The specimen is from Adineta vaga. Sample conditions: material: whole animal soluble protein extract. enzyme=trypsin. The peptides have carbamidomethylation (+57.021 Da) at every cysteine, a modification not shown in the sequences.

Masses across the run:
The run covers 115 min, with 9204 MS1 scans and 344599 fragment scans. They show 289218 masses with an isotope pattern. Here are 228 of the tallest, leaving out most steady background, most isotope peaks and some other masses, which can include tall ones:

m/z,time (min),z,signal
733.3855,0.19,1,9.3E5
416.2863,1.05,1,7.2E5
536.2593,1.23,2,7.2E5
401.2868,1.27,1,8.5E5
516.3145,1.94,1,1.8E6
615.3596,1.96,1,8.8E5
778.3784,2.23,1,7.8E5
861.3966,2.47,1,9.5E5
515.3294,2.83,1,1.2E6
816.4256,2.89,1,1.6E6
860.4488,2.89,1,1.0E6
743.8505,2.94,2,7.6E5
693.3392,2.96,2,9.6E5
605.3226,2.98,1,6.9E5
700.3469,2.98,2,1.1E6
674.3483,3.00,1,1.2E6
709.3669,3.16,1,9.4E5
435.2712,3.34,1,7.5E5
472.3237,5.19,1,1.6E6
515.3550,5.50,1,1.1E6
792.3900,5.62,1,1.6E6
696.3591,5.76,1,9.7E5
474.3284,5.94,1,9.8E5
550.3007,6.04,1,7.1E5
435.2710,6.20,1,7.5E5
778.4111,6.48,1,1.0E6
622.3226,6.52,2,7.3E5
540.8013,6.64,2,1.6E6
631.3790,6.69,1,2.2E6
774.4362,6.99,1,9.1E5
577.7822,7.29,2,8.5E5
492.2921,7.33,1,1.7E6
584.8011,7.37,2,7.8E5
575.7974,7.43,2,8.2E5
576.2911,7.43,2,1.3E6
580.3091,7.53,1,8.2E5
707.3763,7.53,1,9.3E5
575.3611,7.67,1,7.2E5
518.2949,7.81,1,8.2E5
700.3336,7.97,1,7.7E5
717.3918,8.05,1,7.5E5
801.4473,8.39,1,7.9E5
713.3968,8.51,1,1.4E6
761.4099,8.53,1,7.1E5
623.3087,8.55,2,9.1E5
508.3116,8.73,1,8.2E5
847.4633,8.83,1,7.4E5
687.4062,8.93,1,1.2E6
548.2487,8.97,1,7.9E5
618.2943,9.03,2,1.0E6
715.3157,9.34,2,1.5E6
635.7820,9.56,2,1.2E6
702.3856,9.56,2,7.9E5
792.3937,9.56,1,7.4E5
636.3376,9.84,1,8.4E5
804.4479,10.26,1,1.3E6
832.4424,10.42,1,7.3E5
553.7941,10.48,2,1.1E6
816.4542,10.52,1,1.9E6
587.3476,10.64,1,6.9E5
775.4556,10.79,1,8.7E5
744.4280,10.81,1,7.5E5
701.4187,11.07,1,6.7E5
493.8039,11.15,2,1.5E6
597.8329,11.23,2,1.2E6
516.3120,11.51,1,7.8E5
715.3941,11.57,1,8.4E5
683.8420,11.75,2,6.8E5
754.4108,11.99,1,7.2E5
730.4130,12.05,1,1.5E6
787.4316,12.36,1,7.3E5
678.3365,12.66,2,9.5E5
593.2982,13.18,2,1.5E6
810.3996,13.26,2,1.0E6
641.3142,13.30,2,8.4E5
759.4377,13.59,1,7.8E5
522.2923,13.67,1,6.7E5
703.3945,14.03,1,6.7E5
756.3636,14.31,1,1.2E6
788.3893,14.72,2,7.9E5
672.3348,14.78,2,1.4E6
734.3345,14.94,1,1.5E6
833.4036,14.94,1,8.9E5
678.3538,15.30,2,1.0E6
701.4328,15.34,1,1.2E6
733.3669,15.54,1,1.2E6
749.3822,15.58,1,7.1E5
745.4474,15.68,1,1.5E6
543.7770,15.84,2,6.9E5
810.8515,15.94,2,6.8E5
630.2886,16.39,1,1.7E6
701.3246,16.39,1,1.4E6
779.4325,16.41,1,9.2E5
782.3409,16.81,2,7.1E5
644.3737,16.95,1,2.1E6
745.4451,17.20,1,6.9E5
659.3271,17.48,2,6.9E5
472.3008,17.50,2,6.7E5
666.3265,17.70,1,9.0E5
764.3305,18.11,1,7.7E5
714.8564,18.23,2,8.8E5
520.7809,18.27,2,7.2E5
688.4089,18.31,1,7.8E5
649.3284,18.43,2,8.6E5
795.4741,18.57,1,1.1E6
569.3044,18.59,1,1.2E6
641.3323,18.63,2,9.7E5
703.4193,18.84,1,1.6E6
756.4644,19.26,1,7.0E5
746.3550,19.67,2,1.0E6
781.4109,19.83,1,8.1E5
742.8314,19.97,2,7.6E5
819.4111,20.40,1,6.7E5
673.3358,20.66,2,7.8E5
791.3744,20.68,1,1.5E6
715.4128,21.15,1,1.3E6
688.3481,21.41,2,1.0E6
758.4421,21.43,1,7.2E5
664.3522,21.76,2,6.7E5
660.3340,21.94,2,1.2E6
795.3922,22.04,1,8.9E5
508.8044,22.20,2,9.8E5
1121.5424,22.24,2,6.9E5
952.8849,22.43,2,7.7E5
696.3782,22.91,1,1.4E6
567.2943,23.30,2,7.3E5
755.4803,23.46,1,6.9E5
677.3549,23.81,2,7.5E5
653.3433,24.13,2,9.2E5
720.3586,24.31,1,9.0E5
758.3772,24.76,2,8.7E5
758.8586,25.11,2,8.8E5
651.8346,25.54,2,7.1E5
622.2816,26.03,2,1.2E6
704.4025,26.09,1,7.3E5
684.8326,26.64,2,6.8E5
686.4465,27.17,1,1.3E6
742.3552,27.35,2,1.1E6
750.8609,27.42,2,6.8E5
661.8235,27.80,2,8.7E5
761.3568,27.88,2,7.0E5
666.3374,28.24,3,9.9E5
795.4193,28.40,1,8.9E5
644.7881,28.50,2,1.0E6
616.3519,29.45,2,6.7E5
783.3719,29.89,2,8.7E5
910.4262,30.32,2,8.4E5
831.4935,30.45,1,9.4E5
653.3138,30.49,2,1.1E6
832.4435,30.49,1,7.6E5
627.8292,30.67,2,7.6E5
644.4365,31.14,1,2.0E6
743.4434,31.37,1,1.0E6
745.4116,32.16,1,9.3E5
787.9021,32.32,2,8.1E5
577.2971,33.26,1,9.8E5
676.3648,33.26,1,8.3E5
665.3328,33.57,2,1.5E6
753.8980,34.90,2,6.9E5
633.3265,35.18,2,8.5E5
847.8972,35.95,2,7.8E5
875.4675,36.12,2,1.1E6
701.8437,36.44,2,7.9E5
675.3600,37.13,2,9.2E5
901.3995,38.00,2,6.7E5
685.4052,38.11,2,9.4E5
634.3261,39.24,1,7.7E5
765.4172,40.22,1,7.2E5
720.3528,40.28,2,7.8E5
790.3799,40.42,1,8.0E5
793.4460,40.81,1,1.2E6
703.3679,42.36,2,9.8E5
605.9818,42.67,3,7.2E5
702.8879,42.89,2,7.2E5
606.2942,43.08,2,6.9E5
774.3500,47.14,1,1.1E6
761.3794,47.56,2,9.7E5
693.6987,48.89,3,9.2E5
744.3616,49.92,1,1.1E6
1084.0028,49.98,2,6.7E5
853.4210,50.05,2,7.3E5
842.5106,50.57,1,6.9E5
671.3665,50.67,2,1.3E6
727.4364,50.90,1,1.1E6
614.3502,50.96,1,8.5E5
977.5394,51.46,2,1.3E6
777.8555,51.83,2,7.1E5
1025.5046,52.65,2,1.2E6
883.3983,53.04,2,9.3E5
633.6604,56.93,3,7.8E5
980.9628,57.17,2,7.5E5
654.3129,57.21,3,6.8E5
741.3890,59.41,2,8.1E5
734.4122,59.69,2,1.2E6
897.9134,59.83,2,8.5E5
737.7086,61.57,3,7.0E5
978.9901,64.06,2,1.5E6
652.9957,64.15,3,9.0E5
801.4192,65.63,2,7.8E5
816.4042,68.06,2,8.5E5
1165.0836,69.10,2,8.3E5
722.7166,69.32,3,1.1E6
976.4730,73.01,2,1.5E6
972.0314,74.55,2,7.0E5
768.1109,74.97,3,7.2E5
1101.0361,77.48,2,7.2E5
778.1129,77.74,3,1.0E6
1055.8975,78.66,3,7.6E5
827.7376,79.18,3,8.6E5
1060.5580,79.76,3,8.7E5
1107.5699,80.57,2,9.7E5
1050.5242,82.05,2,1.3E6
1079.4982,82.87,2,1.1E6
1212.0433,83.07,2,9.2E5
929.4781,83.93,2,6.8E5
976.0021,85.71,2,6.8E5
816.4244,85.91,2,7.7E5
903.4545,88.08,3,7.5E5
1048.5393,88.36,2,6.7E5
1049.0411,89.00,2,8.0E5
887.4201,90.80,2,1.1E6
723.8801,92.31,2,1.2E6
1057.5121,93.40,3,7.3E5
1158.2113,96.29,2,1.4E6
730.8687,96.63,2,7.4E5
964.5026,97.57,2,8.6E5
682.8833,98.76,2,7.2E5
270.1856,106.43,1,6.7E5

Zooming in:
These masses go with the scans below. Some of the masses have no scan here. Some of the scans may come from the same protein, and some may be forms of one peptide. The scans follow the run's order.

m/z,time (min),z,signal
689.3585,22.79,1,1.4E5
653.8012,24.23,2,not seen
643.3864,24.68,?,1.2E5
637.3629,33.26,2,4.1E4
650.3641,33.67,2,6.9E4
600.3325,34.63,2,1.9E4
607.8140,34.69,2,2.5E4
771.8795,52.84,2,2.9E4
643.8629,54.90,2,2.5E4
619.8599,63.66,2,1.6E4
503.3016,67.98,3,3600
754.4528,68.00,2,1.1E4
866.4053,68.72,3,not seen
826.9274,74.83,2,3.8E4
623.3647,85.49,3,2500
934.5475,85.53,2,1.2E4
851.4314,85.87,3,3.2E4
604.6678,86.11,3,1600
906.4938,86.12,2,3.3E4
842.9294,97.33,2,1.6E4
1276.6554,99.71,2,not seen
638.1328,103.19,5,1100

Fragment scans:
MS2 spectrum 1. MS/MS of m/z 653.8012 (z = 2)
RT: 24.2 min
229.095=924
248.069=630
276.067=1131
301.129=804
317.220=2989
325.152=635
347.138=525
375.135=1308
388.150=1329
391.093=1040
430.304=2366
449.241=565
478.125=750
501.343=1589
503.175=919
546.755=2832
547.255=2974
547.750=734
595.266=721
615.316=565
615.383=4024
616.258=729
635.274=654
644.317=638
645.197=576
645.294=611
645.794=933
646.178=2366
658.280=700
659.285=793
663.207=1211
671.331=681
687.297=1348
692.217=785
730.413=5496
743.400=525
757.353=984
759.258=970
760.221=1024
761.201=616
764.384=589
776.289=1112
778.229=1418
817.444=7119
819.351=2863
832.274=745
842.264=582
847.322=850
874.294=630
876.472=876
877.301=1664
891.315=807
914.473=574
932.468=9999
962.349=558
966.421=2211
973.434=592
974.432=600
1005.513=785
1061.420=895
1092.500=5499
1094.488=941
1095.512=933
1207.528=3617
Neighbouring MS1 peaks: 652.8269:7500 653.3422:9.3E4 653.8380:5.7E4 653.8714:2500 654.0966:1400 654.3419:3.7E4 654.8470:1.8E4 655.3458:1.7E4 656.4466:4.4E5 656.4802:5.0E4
Matches: not identified

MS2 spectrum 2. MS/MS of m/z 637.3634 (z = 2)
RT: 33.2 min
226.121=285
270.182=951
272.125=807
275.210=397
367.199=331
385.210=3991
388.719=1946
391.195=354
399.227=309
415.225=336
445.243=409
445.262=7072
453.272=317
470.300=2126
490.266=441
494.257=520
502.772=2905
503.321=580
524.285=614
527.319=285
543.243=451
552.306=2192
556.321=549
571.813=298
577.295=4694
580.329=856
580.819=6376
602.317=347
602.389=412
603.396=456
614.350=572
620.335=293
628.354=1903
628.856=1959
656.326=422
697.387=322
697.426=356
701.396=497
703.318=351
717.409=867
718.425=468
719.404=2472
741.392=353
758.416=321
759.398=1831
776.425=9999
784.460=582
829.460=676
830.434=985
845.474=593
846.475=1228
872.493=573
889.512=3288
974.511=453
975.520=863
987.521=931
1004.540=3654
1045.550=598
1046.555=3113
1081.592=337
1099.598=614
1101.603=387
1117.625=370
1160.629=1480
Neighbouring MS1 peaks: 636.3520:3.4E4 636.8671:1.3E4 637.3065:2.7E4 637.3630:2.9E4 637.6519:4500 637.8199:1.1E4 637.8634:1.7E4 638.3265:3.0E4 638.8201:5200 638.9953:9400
Matches: not identified

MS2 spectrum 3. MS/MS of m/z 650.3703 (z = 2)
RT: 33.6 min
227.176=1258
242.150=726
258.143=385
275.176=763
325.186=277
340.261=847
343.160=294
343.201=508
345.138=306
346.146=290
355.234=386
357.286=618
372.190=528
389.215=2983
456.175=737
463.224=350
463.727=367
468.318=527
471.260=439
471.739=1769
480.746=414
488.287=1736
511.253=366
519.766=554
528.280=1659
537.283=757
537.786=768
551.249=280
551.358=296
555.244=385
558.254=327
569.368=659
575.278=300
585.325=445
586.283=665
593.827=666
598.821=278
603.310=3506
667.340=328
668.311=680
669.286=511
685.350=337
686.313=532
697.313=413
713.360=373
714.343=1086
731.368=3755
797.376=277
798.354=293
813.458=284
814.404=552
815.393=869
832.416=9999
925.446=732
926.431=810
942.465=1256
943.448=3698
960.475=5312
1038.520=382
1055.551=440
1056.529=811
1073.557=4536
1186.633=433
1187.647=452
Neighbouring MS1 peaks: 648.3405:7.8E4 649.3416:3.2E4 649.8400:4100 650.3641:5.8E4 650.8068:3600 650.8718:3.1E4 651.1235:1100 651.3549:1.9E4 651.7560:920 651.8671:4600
Matches:
1) LLLQTQDVNQK	0.99
Source protein: ADP/ATP translocase (QVE165_LOCUS26103, A0A814WSH5, Adineta steineri)
Peak annotations: y7 (832.416) | y8 (960.475) | y9 (1073.557) | y6 (731.368) | y8-NH3 (943.448) | y5 (603.310) | y3 (389.215) | y8-H2O²⁺ (471.739) | y4 (488.287) | y9-H2O²⁺ (528.280) | b2 (227.176) | y8-H2O (942.465) | y6-NH3 (714.343) | y7-NH3 (815.393) | b3 (340.261) | y9-NH3 (1056.529) | y9²⁺ iso1 (537.786) | y2 (275.176) | y9²⁺ (537.283) | int LQ (242.150) | y10²⁺ (593.827) | y5-NH3 (586.283) | b5 (569.368) | y7-H2O (814.404) | y3-NH3 (372.190) | b4 (468.318) | int LQT (343.201) | y9-H2O (1055.551) | y4-NH3 (471.260) | y10 (1186.633) | y8²⁺ (480.746) | int LLQ (355.234) | y2-NH3 (258.143) | y6-H2O (713.360) | b5-H2O (551.358) | int QDV (343.160) | int LQT-H2O (325.186)

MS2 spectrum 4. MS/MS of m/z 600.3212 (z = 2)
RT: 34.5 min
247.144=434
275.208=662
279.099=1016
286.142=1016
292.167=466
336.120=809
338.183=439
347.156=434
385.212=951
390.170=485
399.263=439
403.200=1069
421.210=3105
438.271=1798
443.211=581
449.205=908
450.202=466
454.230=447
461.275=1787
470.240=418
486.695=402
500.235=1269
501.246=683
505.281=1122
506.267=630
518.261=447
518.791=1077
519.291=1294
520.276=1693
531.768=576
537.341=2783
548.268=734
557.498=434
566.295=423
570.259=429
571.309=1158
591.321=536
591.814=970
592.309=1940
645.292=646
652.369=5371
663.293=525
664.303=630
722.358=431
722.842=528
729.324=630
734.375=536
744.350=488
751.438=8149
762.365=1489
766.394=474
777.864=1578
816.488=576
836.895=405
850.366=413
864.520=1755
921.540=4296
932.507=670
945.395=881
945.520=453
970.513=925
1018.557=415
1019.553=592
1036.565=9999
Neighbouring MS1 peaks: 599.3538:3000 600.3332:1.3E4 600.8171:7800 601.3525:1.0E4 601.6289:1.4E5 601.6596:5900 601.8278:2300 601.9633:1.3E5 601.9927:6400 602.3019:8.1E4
Matches:
1) M(ox)STIVDYVKK	0.98
Source protein: Hexosyltransferase (EDS130_LOCUS21805, A0A814RL62, Adineta ricciae)
Peak annotations: y6 (751.438) | y5 (652.369) | a4 (421.210) | y4 (537.341) | y7 (864.520) | a5 (520.276) | b7-CH4SO (762.365) | precursor-NH3²⁺ (591.814) | b4 (449.205) | b3 (336.120) | b5 (548.268) | y2 (275.208) | b6-H2O (645.292) | precursor-H2O²⁺ (591.321) | b6 (663.293) | b9-H2O²⁺ (518.261)

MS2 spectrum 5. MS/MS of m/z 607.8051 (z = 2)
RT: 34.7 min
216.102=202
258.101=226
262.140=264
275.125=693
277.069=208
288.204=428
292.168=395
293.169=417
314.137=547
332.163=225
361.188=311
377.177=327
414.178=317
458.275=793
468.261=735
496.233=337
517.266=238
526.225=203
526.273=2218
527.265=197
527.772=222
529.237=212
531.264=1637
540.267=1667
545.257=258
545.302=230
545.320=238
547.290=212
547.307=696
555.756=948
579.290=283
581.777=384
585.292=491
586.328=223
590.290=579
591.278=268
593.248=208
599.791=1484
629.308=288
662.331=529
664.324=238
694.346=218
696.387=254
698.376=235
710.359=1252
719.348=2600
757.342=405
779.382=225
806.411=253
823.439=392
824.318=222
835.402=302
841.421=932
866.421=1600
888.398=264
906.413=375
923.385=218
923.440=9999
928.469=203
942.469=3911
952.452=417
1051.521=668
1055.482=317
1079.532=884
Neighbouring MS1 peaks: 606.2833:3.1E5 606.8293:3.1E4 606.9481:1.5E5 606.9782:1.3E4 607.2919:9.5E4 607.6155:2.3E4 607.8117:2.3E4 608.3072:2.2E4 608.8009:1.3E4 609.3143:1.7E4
Matches:
1) YKGFGDCLVR	0.99
Source protein: a variant or close relative of ADP/ATP translocase (QVE165_LOCUS26103, A0A814WSH5, Adineta steineri)
Peak annotations: y8 (923.440) | y6 (719.348) | y9²⁺ (526.273) | y7 (866.421) | y4 (547.307) | y9 (1051.521) | y5 (662.331) | b2 (292.168) | y8-NH3 (906.413) | y9-H2O²⁺ (517.266) | b3-NH3 (332.163)

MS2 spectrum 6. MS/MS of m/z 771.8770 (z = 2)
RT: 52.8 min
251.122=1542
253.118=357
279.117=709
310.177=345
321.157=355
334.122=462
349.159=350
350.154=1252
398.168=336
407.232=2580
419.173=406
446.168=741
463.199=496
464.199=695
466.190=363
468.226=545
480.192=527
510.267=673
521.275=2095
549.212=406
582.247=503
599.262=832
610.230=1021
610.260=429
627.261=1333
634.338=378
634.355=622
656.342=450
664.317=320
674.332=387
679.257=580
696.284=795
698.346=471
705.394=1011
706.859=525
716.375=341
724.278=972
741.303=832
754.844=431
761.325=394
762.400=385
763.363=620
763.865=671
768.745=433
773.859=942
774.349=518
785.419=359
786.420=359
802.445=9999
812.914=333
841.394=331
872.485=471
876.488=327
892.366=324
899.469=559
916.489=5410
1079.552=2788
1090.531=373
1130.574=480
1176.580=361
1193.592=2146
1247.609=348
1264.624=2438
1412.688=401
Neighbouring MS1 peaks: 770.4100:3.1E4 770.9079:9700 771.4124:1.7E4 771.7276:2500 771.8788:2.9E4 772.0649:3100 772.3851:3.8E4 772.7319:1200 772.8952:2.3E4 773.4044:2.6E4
Matches:
1) MFANYNPALNPYK	0.99
Source protein: ADP/ATP translocase (QVE165_LOCUS26103, A0A814WSH5, Adineta steineri)
Peak annotations: y7 (802.445) | y8 (916.489) | y9 (1079.552) | y3 (407.232) | y11 (1264.624) | y10 (1193.592) | y4 (521.275) | a2 (251.122) | b5 (627.261) | b3 (350.154) | b5-NH3 (610.230) | y6 (705.394) | b6-NH3 (724.278) | a5 (599.262) | b6 (741.303) | b2 (279.117) | b4 (464.199) | precursor-NH3²⁺ iso1 (763.865) | y5 (634.355) | precursor-NH3²⁺ (763.363) | y8-NH3 (899.469) | int PALNPY (656.342) | y10-NH3 (1176.580) | y7-NH3 (785.419) | y7-NH3 iso1 (786.420) | y11-NH3 (1247.609) | y2 (310.177) | b8-NH3 (892.366)

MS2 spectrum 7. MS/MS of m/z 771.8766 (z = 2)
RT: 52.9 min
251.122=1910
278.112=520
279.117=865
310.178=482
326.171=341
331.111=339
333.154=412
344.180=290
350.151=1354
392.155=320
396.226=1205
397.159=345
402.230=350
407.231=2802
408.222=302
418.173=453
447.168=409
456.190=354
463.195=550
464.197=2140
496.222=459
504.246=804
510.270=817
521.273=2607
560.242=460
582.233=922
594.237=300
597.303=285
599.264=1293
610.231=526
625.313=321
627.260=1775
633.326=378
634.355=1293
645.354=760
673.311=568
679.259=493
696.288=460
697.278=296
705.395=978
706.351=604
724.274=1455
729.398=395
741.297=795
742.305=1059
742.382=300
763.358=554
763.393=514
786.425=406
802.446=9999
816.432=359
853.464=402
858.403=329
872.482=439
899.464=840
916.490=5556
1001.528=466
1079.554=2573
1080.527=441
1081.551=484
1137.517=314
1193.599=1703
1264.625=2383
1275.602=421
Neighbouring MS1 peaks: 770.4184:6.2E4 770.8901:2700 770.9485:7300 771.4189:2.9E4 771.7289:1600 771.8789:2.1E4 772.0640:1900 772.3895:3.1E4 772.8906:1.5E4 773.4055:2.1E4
Same precursor as scan 6 and at about the same time. Shared peaks include that scan's y4, y5, y6, y7, y8, y9, y10 and y11.
Matches:
1) MFANYNPALNPYK	0.99
Source protein: ADP/ATP translocase (QVE165_LOCUS26103, A0A814WSH5, Adineta steineri)
Peak annotations: y7 (802.446) | y8 (916.490) | y3 (407.231) | y4 (521.273) | y9 (1079.554) | y11 (1264.625) | b4 (464.197) | a2 (251.122) | b5 (627.260) | y10 (1193.599) | b6-NH3 (724.274) | b3 (350.151) | a5 (599.264) | y5 (634.355) | int NPAL (396.226) | y6 (705.395) | b2 (279.117) | y8-NH3 (899.464) | y4-NH3 (504.246) | b6 (741.297) | y12²⁺ (706.351) | precursor-NH3²⁺ (763.358) | int ANYN (463.195) | b5-NH3 (610.231) | int NY (278.112) | y2 (310.178) | int FANY (496.222) | int FAN (333.154) | b4-NH3 (447.168) | int NYN (392.155) | y10²⁺ (597.303)

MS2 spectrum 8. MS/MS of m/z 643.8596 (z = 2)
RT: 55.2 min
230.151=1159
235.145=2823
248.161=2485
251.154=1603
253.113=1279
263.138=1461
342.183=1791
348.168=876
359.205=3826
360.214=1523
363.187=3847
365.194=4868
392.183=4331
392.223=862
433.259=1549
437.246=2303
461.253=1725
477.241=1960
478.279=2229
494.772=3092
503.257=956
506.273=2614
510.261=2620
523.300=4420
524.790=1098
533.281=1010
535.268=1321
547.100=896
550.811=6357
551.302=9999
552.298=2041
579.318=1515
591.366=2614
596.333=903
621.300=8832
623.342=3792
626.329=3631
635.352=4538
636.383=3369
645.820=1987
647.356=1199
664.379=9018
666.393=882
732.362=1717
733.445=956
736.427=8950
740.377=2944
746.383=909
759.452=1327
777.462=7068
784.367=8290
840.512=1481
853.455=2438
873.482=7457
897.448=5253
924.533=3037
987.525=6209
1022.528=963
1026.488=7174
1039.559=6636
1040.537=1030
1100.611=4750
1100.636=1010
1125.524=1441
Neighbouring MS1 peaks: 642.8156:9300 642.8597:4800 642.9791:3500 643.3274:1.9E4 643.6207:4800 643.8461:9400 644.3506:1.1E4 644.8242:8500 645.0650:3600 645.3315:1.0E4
Matches:
1) SVLNHLLFDTK	0.99
Source protein: Cytoplasmic dynein 2 light intermediate chain 1 (EDS130_LOCUS7762, A0A813WNS7, Adineta ricciae)
Peak annotations: b6 (664.379) | y6 (736.427) | y7 (873.482) | b7 (777.462) | b9 (1039.559) | y9²⁺ (550.811) | y8 (987.525) | int LNH (365.194) | y9 (1100.611) | precursor-NH3²⁺ (635.352) | y3 (363.187) | y5 (623.342) | a6 (636.383) | b8 (924.533) | y4 (510.261) | y2 (248.161) | y7²⁺ (437.246) | int LNHL (478.279) | b7-H2O (759.452) | b6-NH3 (647.356) | y2-H2O (230.151) | b5-H2O (533.281) | b9-NH3 (1022.528)
Probable co-eluting peptide: YVELYFDSPR (2+), giving b2 (263.138) | y3 (359.205) | b3 (392.183) | y5 (621.300) | y6 (784.367) | y7 (897.448) | y8 (1026.488)

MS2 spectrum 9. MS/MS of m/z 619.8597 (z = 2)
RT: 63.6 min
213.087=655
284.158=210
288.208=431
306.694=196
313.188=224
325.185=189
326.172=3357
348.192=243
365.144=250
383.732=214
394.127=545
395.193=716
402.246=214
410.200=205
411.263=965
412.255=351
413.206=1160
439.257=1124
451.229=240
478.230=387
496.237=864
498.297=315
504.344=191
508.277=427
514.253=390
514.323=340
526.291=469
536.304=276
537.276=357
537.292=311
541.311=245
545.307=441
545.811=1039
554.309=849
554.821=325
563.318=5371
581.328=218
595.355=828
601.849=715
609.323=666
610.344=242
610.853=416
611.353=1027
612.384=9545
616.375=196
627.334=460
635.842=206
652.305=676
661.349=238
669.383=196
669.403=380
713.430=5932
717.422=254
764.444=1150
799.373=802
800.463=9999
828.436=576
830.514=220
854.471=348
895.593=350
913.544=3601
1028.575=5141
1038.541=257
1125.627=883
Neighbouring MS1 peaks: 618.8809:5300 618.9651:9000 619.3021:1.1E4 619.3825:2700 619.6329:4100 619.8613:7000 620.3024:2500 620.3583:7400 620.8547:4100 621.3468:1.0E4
Matches: no confident match

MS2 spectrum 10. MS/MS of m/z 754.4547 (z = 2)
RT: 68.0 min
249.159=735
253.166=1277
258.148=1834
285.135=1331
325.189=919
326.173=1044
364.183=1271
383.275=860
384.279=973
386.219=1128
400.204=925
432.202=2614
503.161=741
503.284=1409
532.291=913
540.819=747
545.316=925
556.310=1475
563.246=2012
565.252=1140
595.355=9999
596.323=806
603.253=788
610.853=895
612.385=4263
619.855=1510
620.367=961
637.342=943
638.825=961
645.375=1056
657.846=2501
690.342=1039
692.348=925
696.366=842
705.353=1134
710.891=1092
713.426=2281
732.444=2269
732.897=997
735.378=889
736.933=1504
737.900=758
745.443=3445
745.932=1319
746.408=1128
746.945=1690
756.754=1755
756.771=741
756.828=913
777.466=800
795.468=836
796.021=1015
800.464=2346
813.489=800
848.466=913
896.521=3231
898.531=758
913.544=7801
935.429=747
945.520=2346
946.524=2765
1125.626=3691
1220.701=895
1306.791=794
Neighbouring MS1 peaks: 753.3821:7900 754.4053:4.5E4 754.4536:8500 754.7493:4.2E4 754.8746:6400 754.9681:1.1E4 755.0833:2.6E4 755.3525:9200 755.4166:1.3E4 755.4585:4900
Matches:
1) LRLPDISTPVNIR(me)	0.40
Source protein: RNA 3'-terminal phosphate cyclase (EDS130_LOCUS878, A0A813MW29, Adineta ricciae), if the peptide is right
Peak annotations: b5 (595.355) | y8 (913.544) | y5 (612.385) | y10 (1125.626) | precursor-H2O²⁺ (745.443) | b8 (896.521) | y7 (800.464) | y6 (713.426) | y11²⁺ (619.855) | precursor-NH3²⁺ (745.932) | b2-NH3 (253.166) | int LPD (326.173) | y11-H2O²⁺ (610.853) | y11-H2O (1220.701) | b3 (383.275) | b7 (795.468) | b7-H2O (777.466)

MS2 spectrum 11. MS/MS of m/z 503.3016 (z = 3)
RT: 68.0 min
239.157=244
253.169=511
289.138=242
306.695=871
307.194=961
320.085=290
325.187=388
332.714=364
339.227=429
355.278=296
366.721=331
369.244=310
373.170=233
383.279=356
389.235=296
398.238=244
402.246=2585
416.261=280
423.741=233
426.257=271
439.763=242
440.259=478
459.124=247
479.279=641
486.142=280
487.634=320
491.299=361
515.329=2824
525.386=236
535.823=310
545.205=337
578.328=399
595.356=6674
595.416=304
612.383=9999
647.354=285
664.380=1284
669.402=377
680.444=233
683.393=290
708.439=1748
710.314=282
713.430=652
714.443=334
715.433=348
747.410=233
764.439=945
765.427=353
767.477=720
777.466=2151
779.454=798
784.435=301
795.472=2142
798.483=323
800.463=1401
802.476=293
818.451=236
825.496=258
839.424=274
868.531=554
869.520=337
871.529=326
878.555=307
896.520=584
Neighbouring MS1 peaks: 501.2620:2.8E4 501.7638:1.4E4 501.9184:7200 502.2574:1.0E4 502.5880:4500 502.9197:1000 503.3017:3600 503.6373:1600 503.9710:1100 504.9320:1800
Matches:
1) LRLPDISTPVNIR(me)	0.80
Source protein: RNA 3'-terminal phosphate cyclase (EDS130_LOCUS878, A0A813MW29, Adineta ricciae), if the peptide is right
Peak annotations: y5 (612.383) | b5 (595.356) | y4 (515.329) | b7-H2O (777.466) | b7 (795.472) | b6 (708.439) | y7 (800.463) | y5²⁺ (306.695) | a7 (767.477) | y6 (713.430) | b8 (896.520) | b2-NH3 (253.169) | b5-NH3 (578.328) | b3 (383.279) | a3 (355.278) | b7-H2O²⁺ (389.235) | y3 (416.261) | b7²⁺ (398.238) | b8-H2O²⁺ (439.763) | a6 (680.444)

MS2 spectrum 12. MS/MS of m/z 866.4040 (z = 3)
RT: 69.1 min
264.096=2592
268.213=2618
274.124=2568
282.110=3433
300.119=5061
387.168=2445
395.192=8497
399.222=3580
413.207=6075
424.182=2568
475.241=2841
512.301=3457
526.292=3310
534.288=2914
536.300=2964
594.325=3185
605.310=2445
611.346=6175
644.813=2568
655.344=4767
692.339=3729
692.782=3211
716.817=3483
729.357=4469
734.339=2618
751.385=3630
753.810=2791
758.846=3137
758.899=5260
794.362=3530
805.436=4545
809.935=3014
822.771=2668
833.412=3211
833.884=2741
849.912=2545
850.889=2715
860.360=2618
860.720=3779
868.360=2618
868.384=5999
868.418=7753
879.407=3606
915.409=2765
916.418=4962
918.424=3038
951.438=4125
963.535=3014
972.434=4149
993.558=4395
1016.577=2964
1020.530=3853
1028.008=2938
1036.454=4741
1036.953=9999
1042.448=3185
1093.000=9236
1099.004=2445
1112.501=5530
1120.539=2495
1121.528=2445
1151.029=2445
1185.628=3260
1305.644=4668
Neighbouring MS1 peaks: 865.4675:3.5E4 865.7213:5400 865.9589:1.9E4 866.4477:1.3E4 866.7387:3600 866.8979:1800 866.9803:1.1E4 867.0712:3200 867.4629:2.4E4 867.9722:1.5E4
Matches:
1) DPSLLQDYGRDPQYADASIDAMR	0.90
Source protein: Cytoplasmic dynein 2 light intermediate chain 1 (EDS130_LOCUS7762, A0A813WNS7, Adineta ricciae)
Peak annotations: y18²⁺ iso1 (1036.953) | y19²⁺ (1093.000) | b4-H2O (395.192) | b4 (413.207) | y10 (1112.501) | b3 (300.119) | y18²⁺ (1036.454) | y17²⁺ (972.434) | precursor-NH3³⁺ (860.720) | y6 (692.339) | b3-H2O (282.110) | b5 (526.292) | b8-NH3 (915.409) | b13-H2O²⁺ (734.339) | y5 (605.310)

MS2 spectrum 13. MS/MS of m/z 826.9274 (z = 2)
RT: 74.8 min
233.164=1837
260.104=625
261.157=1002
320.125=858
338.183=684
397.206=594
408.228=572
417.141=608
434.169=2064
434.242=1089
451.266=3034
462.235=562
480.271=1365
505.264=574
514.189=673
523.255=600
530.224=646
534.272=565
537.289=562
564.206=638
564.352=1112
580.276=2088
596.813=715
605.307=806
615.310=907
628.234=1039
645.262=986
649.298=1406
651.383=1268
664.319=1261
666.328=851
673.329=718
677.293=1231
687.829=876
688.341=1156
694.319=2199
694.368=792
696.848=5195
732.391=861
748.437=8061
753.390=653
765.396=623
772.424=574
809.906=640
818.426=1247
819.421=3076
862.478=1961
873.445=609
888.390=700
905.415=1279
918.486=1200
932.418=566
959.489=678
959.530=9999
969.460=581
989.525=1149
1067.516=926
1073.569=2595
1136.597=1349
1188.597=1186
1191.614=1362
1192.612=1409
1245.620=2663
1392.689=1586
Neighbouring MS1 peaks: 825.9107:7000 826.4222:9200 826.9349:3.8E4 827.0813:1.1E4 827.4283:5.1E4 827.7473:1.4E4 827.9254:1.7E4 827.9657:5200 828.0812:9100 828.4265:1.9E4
Matches:
1) FIFGDNPNPSILYR	0.99
Source protein: ADP/ATP translocase (QVE165_LOCUS26103, A0A814WSH5, Adineta steineri)
Peak annotations: y8 (959.530) | y6 (748.437) | y12²⁺ (696.848) | y3 (451.266) | y11 (1245.620) | y9 (1073.569) | b6 (694.319) | b5 (580.276) | int FGDN (434.169) | y7 (862.478) | a2 (233.164) | y12 (1392.689) | y8²⁺ (480.271) | b8 (905.415) | y5 (651.383) | b6-NH3 (677.293) | y10 (1188.597) | y12-NH3²⁺ (688.341) | y4 (564.352) | y3-NH3 (434.242) | b2 (261.157) | int FGD (320.125) | a6 (666.328) | b8-NH3 (888.390) | y2 (338.183) | y13²⁺ (753.390) | b3 (408.228) | y9²⁺ (537.289)
Probable co-eluting peptide: MTLEGQASNIGATAFAVSNIETQK (3+), giving y4 (505.264) | y6 (732.391) | y7 (819.421) | y8 (918.486) | b9 (932.418) | y9 (989.525) | y10 (1136.597)

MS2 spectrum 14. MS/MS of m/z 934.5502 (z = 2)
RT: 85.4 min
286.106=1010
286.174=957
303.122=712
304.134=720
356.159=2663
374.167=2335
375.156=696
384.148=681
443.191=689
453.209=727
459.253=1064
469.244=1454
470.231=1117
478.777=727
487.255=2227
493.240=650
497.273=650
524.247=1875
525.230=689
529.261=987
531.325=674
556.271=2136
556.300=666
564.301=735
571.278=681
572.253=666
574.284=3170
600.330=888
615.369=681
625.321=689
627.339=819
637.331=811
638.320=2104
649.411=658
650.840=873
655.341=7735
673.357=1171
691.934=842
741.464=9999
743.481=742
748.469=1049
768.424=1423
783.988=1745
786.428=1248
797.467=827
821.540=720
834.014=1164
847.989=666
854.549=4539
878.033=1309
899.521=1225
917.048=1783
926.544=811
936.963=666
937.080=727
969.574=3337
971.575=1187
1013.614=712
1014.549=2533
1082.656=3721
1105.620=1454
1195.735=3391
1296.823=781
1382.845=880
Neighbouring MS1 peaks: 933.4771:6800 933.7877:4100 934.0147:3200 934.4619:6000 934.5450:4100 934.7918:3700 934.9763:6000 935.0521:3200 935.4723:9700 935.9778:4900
Matches:
1) NSTALSVLLDIPIRVEK	0.99
Source protein: RNA 3'-terminal phosphate cyclase (EDS130_LOCUS878, A0A813MW29, Adineta ricciae)
Peak annotations: y6 (741.464) | b7-H2O (655.341) | y7 (854.549) | y9 (1082.656) | y10 (1195.735) | y8 (969.574) | b6 (574.284) | b4-H2O (356.159) | b10 (1014.549) | b4 (374.167) | b5 (487.255) | b6-H2O (556.271) | b5-H2O (469.244) | b8-H2O (768.424) | b8 (786.428) | b9 (899.521) | b7 (673.357) | y15²⁺ (834.014) | b5-NH3 (470.231) | b3-NH3 (286.106) | int TAL (286.174) | y4 (531.325)

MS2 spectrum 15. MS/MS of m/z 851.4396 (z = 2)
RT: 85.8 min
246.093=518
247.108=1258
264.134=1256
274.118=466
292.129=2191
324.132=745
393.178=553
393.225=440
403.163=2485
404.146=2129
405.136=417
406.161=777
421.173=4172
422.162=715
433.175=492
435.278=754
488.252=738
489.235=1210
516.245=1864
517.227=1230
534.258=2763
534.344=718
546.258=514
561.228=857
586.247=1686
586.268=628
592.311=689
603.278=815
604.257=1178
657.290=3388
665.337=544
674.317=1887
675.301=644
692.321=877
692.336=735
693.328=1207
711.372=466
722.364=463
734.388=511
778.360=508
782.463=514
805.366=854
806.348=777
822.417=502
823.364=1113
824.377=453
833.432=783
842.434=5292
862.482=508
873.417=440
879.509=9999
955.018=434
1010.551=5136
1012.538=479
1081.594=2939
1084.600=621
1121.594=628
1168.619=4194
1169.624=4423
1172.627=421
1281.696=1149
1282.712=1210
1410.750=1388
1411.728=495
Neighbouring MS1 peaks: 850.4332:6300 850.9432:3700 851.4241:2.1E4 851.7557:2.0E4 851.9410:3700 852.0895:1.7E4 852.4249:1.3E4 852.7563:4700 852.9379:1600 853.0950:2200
Matches:
1) QYEISAMPTFVFIR	0.99
Source protein: RNA 3'-terminal phosphate cyclase (EDS130_LOCUS878, A0A813MW29, Adineta ricciae)
Peak annotations: y7 (879.509) | precursor-H2O²⁺ (842.434) | y8 (1010.551) | y10 iso1 (1169.624) | y10 (1168.619) | b3 (421.173) | y9 (1081.594) | b4 (534.258) | b3-H2O (403.163) | b2 (292.129) | b3-NH3 (404.146) | b6-H2O (674.317) | b4-H2O (516.245) | y12 (1410.750) | a2 (264.134) | b4-NH3 (517.227) | b5-NH3 (604.257) | y11 (1281.696) | b7 (823.364) | b6 (692.321) | b7-H2O (805.366) | b5-H2O (603.278) | b7-NH3 (806.348) | y3 (435.278) | y4 (534.344) | int PTFVF (592.311) | b6-NH3 (675.301) | a3 (393.178) | y6 (782.463) | y7-NH3 (862.482) | b2-H2O (274.118)

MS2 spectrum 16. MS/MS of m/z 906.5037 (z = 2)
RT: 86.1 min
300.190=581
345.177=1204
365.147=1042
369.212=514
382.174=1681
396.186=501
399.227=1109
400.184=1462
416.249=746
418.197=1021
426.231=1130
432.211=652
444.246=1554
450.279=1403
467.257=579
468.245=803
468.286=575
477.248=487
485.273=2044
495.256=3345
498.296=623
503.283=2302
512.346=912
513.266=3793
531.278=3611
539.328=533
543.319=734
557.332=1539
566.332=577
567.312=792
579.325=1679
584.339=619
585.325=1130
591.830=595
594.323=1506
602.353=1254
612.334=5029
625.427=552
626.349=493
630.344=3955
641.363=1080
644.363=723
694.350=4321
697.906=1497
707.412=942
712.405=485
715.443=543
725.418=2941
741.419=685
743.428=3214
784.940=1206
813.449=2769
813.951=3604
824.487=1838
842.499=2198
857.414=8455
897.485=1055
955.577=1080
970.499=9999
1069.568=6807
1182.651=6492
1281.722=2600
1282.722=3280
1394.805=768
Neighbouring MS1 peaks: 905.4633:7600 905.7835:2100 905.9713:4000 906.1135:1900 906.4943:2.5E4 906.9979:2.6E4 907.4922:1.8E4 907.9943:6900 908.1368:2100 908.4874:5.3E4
Matches:
1) SVGSSLVLVLYDEFKR	0.99
Source protein: ADP/ATP translocase (QVE165_LOCUS26103, A0A814WSH5, Adineta steineri)
Peak annotations: y7 (970.499) | y6 (857.414) | y8 (1069.568) | y9 (1182.651) | b7-H2O (612.334) | y5 (694.350) | b7 (630.344) | b6-H2O (513.266) | b6 (531.278) | y14²⁺ iso1 (813.951) | y10 iso1 (1282.722) | b8 (743.428) | b8-H2O (725.418) | y14²⁺ (813.449) | y10 (1281.722) | a6 (503.283) | b9 (842.499) | b9-H2O (824.487) | y4 (579.325) | y11²⁺ (697.906) | b5-H2O (400.184) | y3 (450.279) | a7 (602.353) | y13²⁺ (784.940) | int GSSL (345.177) | y10²⁺ (641.363) | b10 (955.577) | b5 (418.197) | y11 (1394.805) | y12²⁺ (741.419) | y9²⁺ (591.830) | int SLV (300.190)

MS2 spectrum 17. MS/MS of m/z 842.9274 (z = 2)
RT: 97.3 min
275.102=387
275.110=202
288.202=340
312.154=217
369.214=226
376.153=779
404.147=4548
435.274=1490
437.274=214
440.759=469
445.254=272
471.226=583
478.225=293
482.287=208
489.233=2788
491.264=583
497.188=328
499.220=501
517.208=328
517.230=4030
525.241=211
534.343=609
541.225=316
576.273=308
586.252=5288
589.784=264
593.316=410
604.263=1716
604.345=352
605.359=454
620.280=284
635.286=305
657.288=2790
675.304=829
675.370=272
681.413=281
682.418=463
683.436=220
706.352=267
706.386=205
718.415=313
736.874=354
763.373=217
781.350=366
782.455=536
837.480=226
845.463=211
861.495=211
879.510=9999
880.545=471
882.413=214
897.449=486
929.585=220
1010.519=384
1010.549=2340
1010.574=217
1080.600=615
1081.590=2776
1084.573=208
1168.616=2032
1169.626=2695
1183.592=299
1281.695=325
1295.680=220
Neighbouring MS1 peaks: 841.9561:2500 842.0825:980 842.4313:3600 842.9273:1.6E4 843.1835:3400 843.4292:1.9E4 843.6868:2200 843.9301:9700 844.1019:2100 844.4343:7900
Compared with scan 15, the neutral mass is about 17.02 Da lighter. The peaks in common include scan 15's y3, y4, y6, y7, y8, y9, y10 and y11. Moved by the same mass: that scan's b2 to 275.102, b3 to 404.147, b4 to 517.230, b6 to 675.304.
Matches:
1) (pyro)-QYEISAMPTFVFIR	0.99
Source protein: RNA 3'-terminal phosphate cyclase (EDS130_LOCUS878, A0A813MW29, Adineta ricciae)
Peak annotations: y7 (879.510) | b5-H2O (586.252) | b3 (404.147) | b4 (517.230) | b6-H2O (657.288) | a4 (489.233) | y9 (1081.590) | y10 iso1 (1169.626) | y8 (1010.549) | y10 (1168.616) | b5 (604.263) | y3 (435.274) | b6 (675.304) | a3 (376.153) | y4 (534.343) | y6 (782.455) | b4-H2O (499.220) | b2 (275.102) | y2 (288.202) | y11 (1281.695) | y5 (681.413) | y7-H2O (861.495)

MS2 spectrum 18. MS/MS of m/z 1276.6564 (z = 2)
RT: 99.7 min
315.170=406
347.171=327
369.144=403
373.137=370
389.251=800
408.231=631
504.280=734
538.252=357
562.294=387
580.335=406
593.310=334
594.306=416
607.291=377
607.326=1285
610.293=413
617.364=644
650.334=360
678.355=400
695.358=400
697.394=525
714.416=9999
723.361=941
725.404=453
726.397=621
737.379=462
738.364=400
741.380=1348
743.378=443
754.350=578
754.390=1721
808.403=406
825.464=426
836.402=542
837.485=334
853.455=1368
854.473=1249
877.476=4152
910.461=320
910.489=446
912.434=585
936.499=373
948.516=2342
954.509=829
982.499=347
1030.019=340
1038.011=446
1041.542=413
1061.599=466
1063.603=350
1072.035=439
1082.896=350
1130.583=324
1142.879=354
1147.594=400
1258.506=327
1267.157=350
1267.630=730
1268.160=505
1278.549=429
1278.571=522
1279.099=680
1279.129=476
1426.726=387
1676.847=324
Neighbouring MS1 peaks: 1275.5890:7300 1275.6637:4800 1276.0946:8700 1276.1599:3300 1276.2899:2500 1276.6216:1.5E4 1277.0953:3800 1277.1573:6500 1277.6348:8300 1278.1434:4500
Matches:
1) FLFAQFVTSSSEFLAYPLDTIR	0.99
Source protein: ADP/ATP translocase (QVE165_LOCUS26103, A0A814WSH5, Adineta steineri)
Peak annotations: y6 (714.416) | y7 (877.476) | y8 (948.516) | b6 (754.390) | b7 (853.455) | b5 (607.326) | b8 (954.509) | y3 (389.251) | y4 (504.280) | y5 (617.364) | b3 (408.231) | a6 (726.397) | y6-NH3 (697.394) | precursor-NH3²⁺ (1268.160) | y9 (1061.599) | b6-NH3 (737.379) | a7 (825.464) | b9 (1041.542) | b8-H2O (936.499) | int FAQ (347.171)

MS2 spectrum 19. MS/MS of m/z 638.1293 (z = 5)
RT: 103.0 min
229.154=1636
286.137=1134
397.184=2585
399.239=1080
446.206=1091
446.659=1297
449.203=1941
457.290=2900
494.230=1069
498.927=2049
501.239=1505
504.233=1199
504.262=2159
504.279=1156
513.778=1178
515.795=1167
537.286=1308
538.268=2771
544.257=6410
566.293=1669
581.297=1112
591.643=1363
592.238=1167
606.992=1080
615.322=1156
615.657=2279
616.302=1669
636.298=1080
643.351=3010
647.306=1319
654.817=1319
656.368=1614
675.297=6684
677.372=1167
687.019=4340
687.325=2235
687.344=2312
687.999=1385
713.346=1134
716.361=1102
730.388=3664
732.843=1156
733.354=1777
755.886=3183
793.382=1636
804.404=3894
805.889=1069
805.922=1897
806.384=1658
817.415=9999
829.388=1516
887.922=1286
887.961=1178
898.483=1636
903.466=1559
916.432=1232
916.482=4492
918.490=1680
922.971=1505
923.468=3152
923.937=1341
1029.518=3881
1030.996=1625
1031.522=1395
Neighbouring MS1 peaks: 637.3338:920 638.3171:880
Matches: not identified
A peptide near this m/z would explain some peaks: REIEKQEFALHEVYAVDVLVSSGEGKPR (5+), giving y4 (457.290) | y6 (643.351) | b5 (656.368) | y7 (730.388) | y8 (817.415) | y9 (916.482)

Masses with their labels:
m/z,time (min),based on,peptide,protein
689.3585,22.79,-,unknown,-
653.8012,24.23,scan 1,unknown,-
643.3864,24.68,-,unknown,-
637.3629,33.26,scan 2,unknown,-
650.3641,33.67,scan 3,LLLQTQDVNQK,ADP/ATP translocase (A0A814WSH5)
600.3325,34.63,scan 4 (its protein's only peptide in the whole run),M(ox)STIVDYVKK,Hexosyltransferase (A0A814RL62) (rests on one peptide)
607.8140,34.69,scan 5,YKGFGDCLVR,a variant or close relative of ADP/ATP translocase (A0A814WSH5)
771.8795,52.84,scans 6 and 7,MFANYNPALNPYK,ADP/ATP translocase (A0A814WSH5)
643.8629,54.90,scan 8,SVLNHLLFDTK,Cytoplasmic dynein 2 light intermediate chain 1 (A0A813WNS7)
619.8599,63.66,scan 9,unknown,-
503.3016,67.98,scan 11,LRLPDISTPVNIR(me) (uncertain),"RNA 3'-terminal phosphate cyclase (A0A813MW29), if the peptide is right"
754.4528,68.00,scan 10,LRLPDISTPVNIR(me) (only a guess),"RNA 3'-terminal phosphate cyclase (A0A813MW29), if the peptide is right"
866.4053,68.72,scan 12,DPSLLQDYGRDPQYADASIDAMR,Cytoplasmic dynein 2 light intermediate chain 1 (A0A813WNS7)
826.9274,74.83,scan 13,FIFGDNPNPSILYR,ADP/ATP translocase (A0A814WSH5)
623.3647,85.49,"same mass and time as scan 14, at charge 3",NSTALSVLLDIPIRVEK,RNA 3'-terminal phosphate cyclase (A0A813MW29)
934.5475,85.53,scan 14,NSTALSVLLDIPIRVEK,RNA 3'-terminal phosphate cyclase (A0A813MW29)
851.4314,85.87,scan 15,QYEISAMPTFVFIR,RNA 3'-terminal phosphate cyclase (A0A813MW29)
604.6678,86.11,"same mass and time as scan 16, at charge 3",SVGSSLVLVLYDEFKR,ADP/ATP translocase (A0A814WSH5)
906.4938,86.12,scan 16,SVGSSLVLVLYDEFKR,ADP/ATP translocase (A0A814WSH5)
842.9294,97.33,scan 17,(pyro)-QYEISAMPTFVFIR,RNA 3'-terminal phosphate cyclase (A0A813MW29)
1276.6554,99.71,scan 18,FLFAQFVTSSSEFLAYPLDTIR,ADP/ATP translocase (A0A814WSH5)
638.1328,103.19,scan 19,unknown,-

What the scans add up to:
- Scans 3, 5, 6, 7, 13, 16 and 18: 6 peptides of ADP/ATP translocase (QVE165_LOCUS26103, A0A814WSH5, Adineta steineri) or of its close relatives.
- Scans 8 and 12: 2 peptides of Cytoplasmic dynein 2 light intermediate chain 1 (EDS130_LOCUS7762, A0A813WNS7, Adineta ricciae). These scans cover residues 264-274 and 338-360 of its 379 residues.
- Scans 14, 15 and 17: 2 peptides of RNA 3'-terminal phosphate cyclase (EDS130_LOCUS878, A0A813MW29, Adineta ricciae). These scans cover residues 61-77 and 476-489 of its 641 residues. Scans 10 and 11 may belong here too.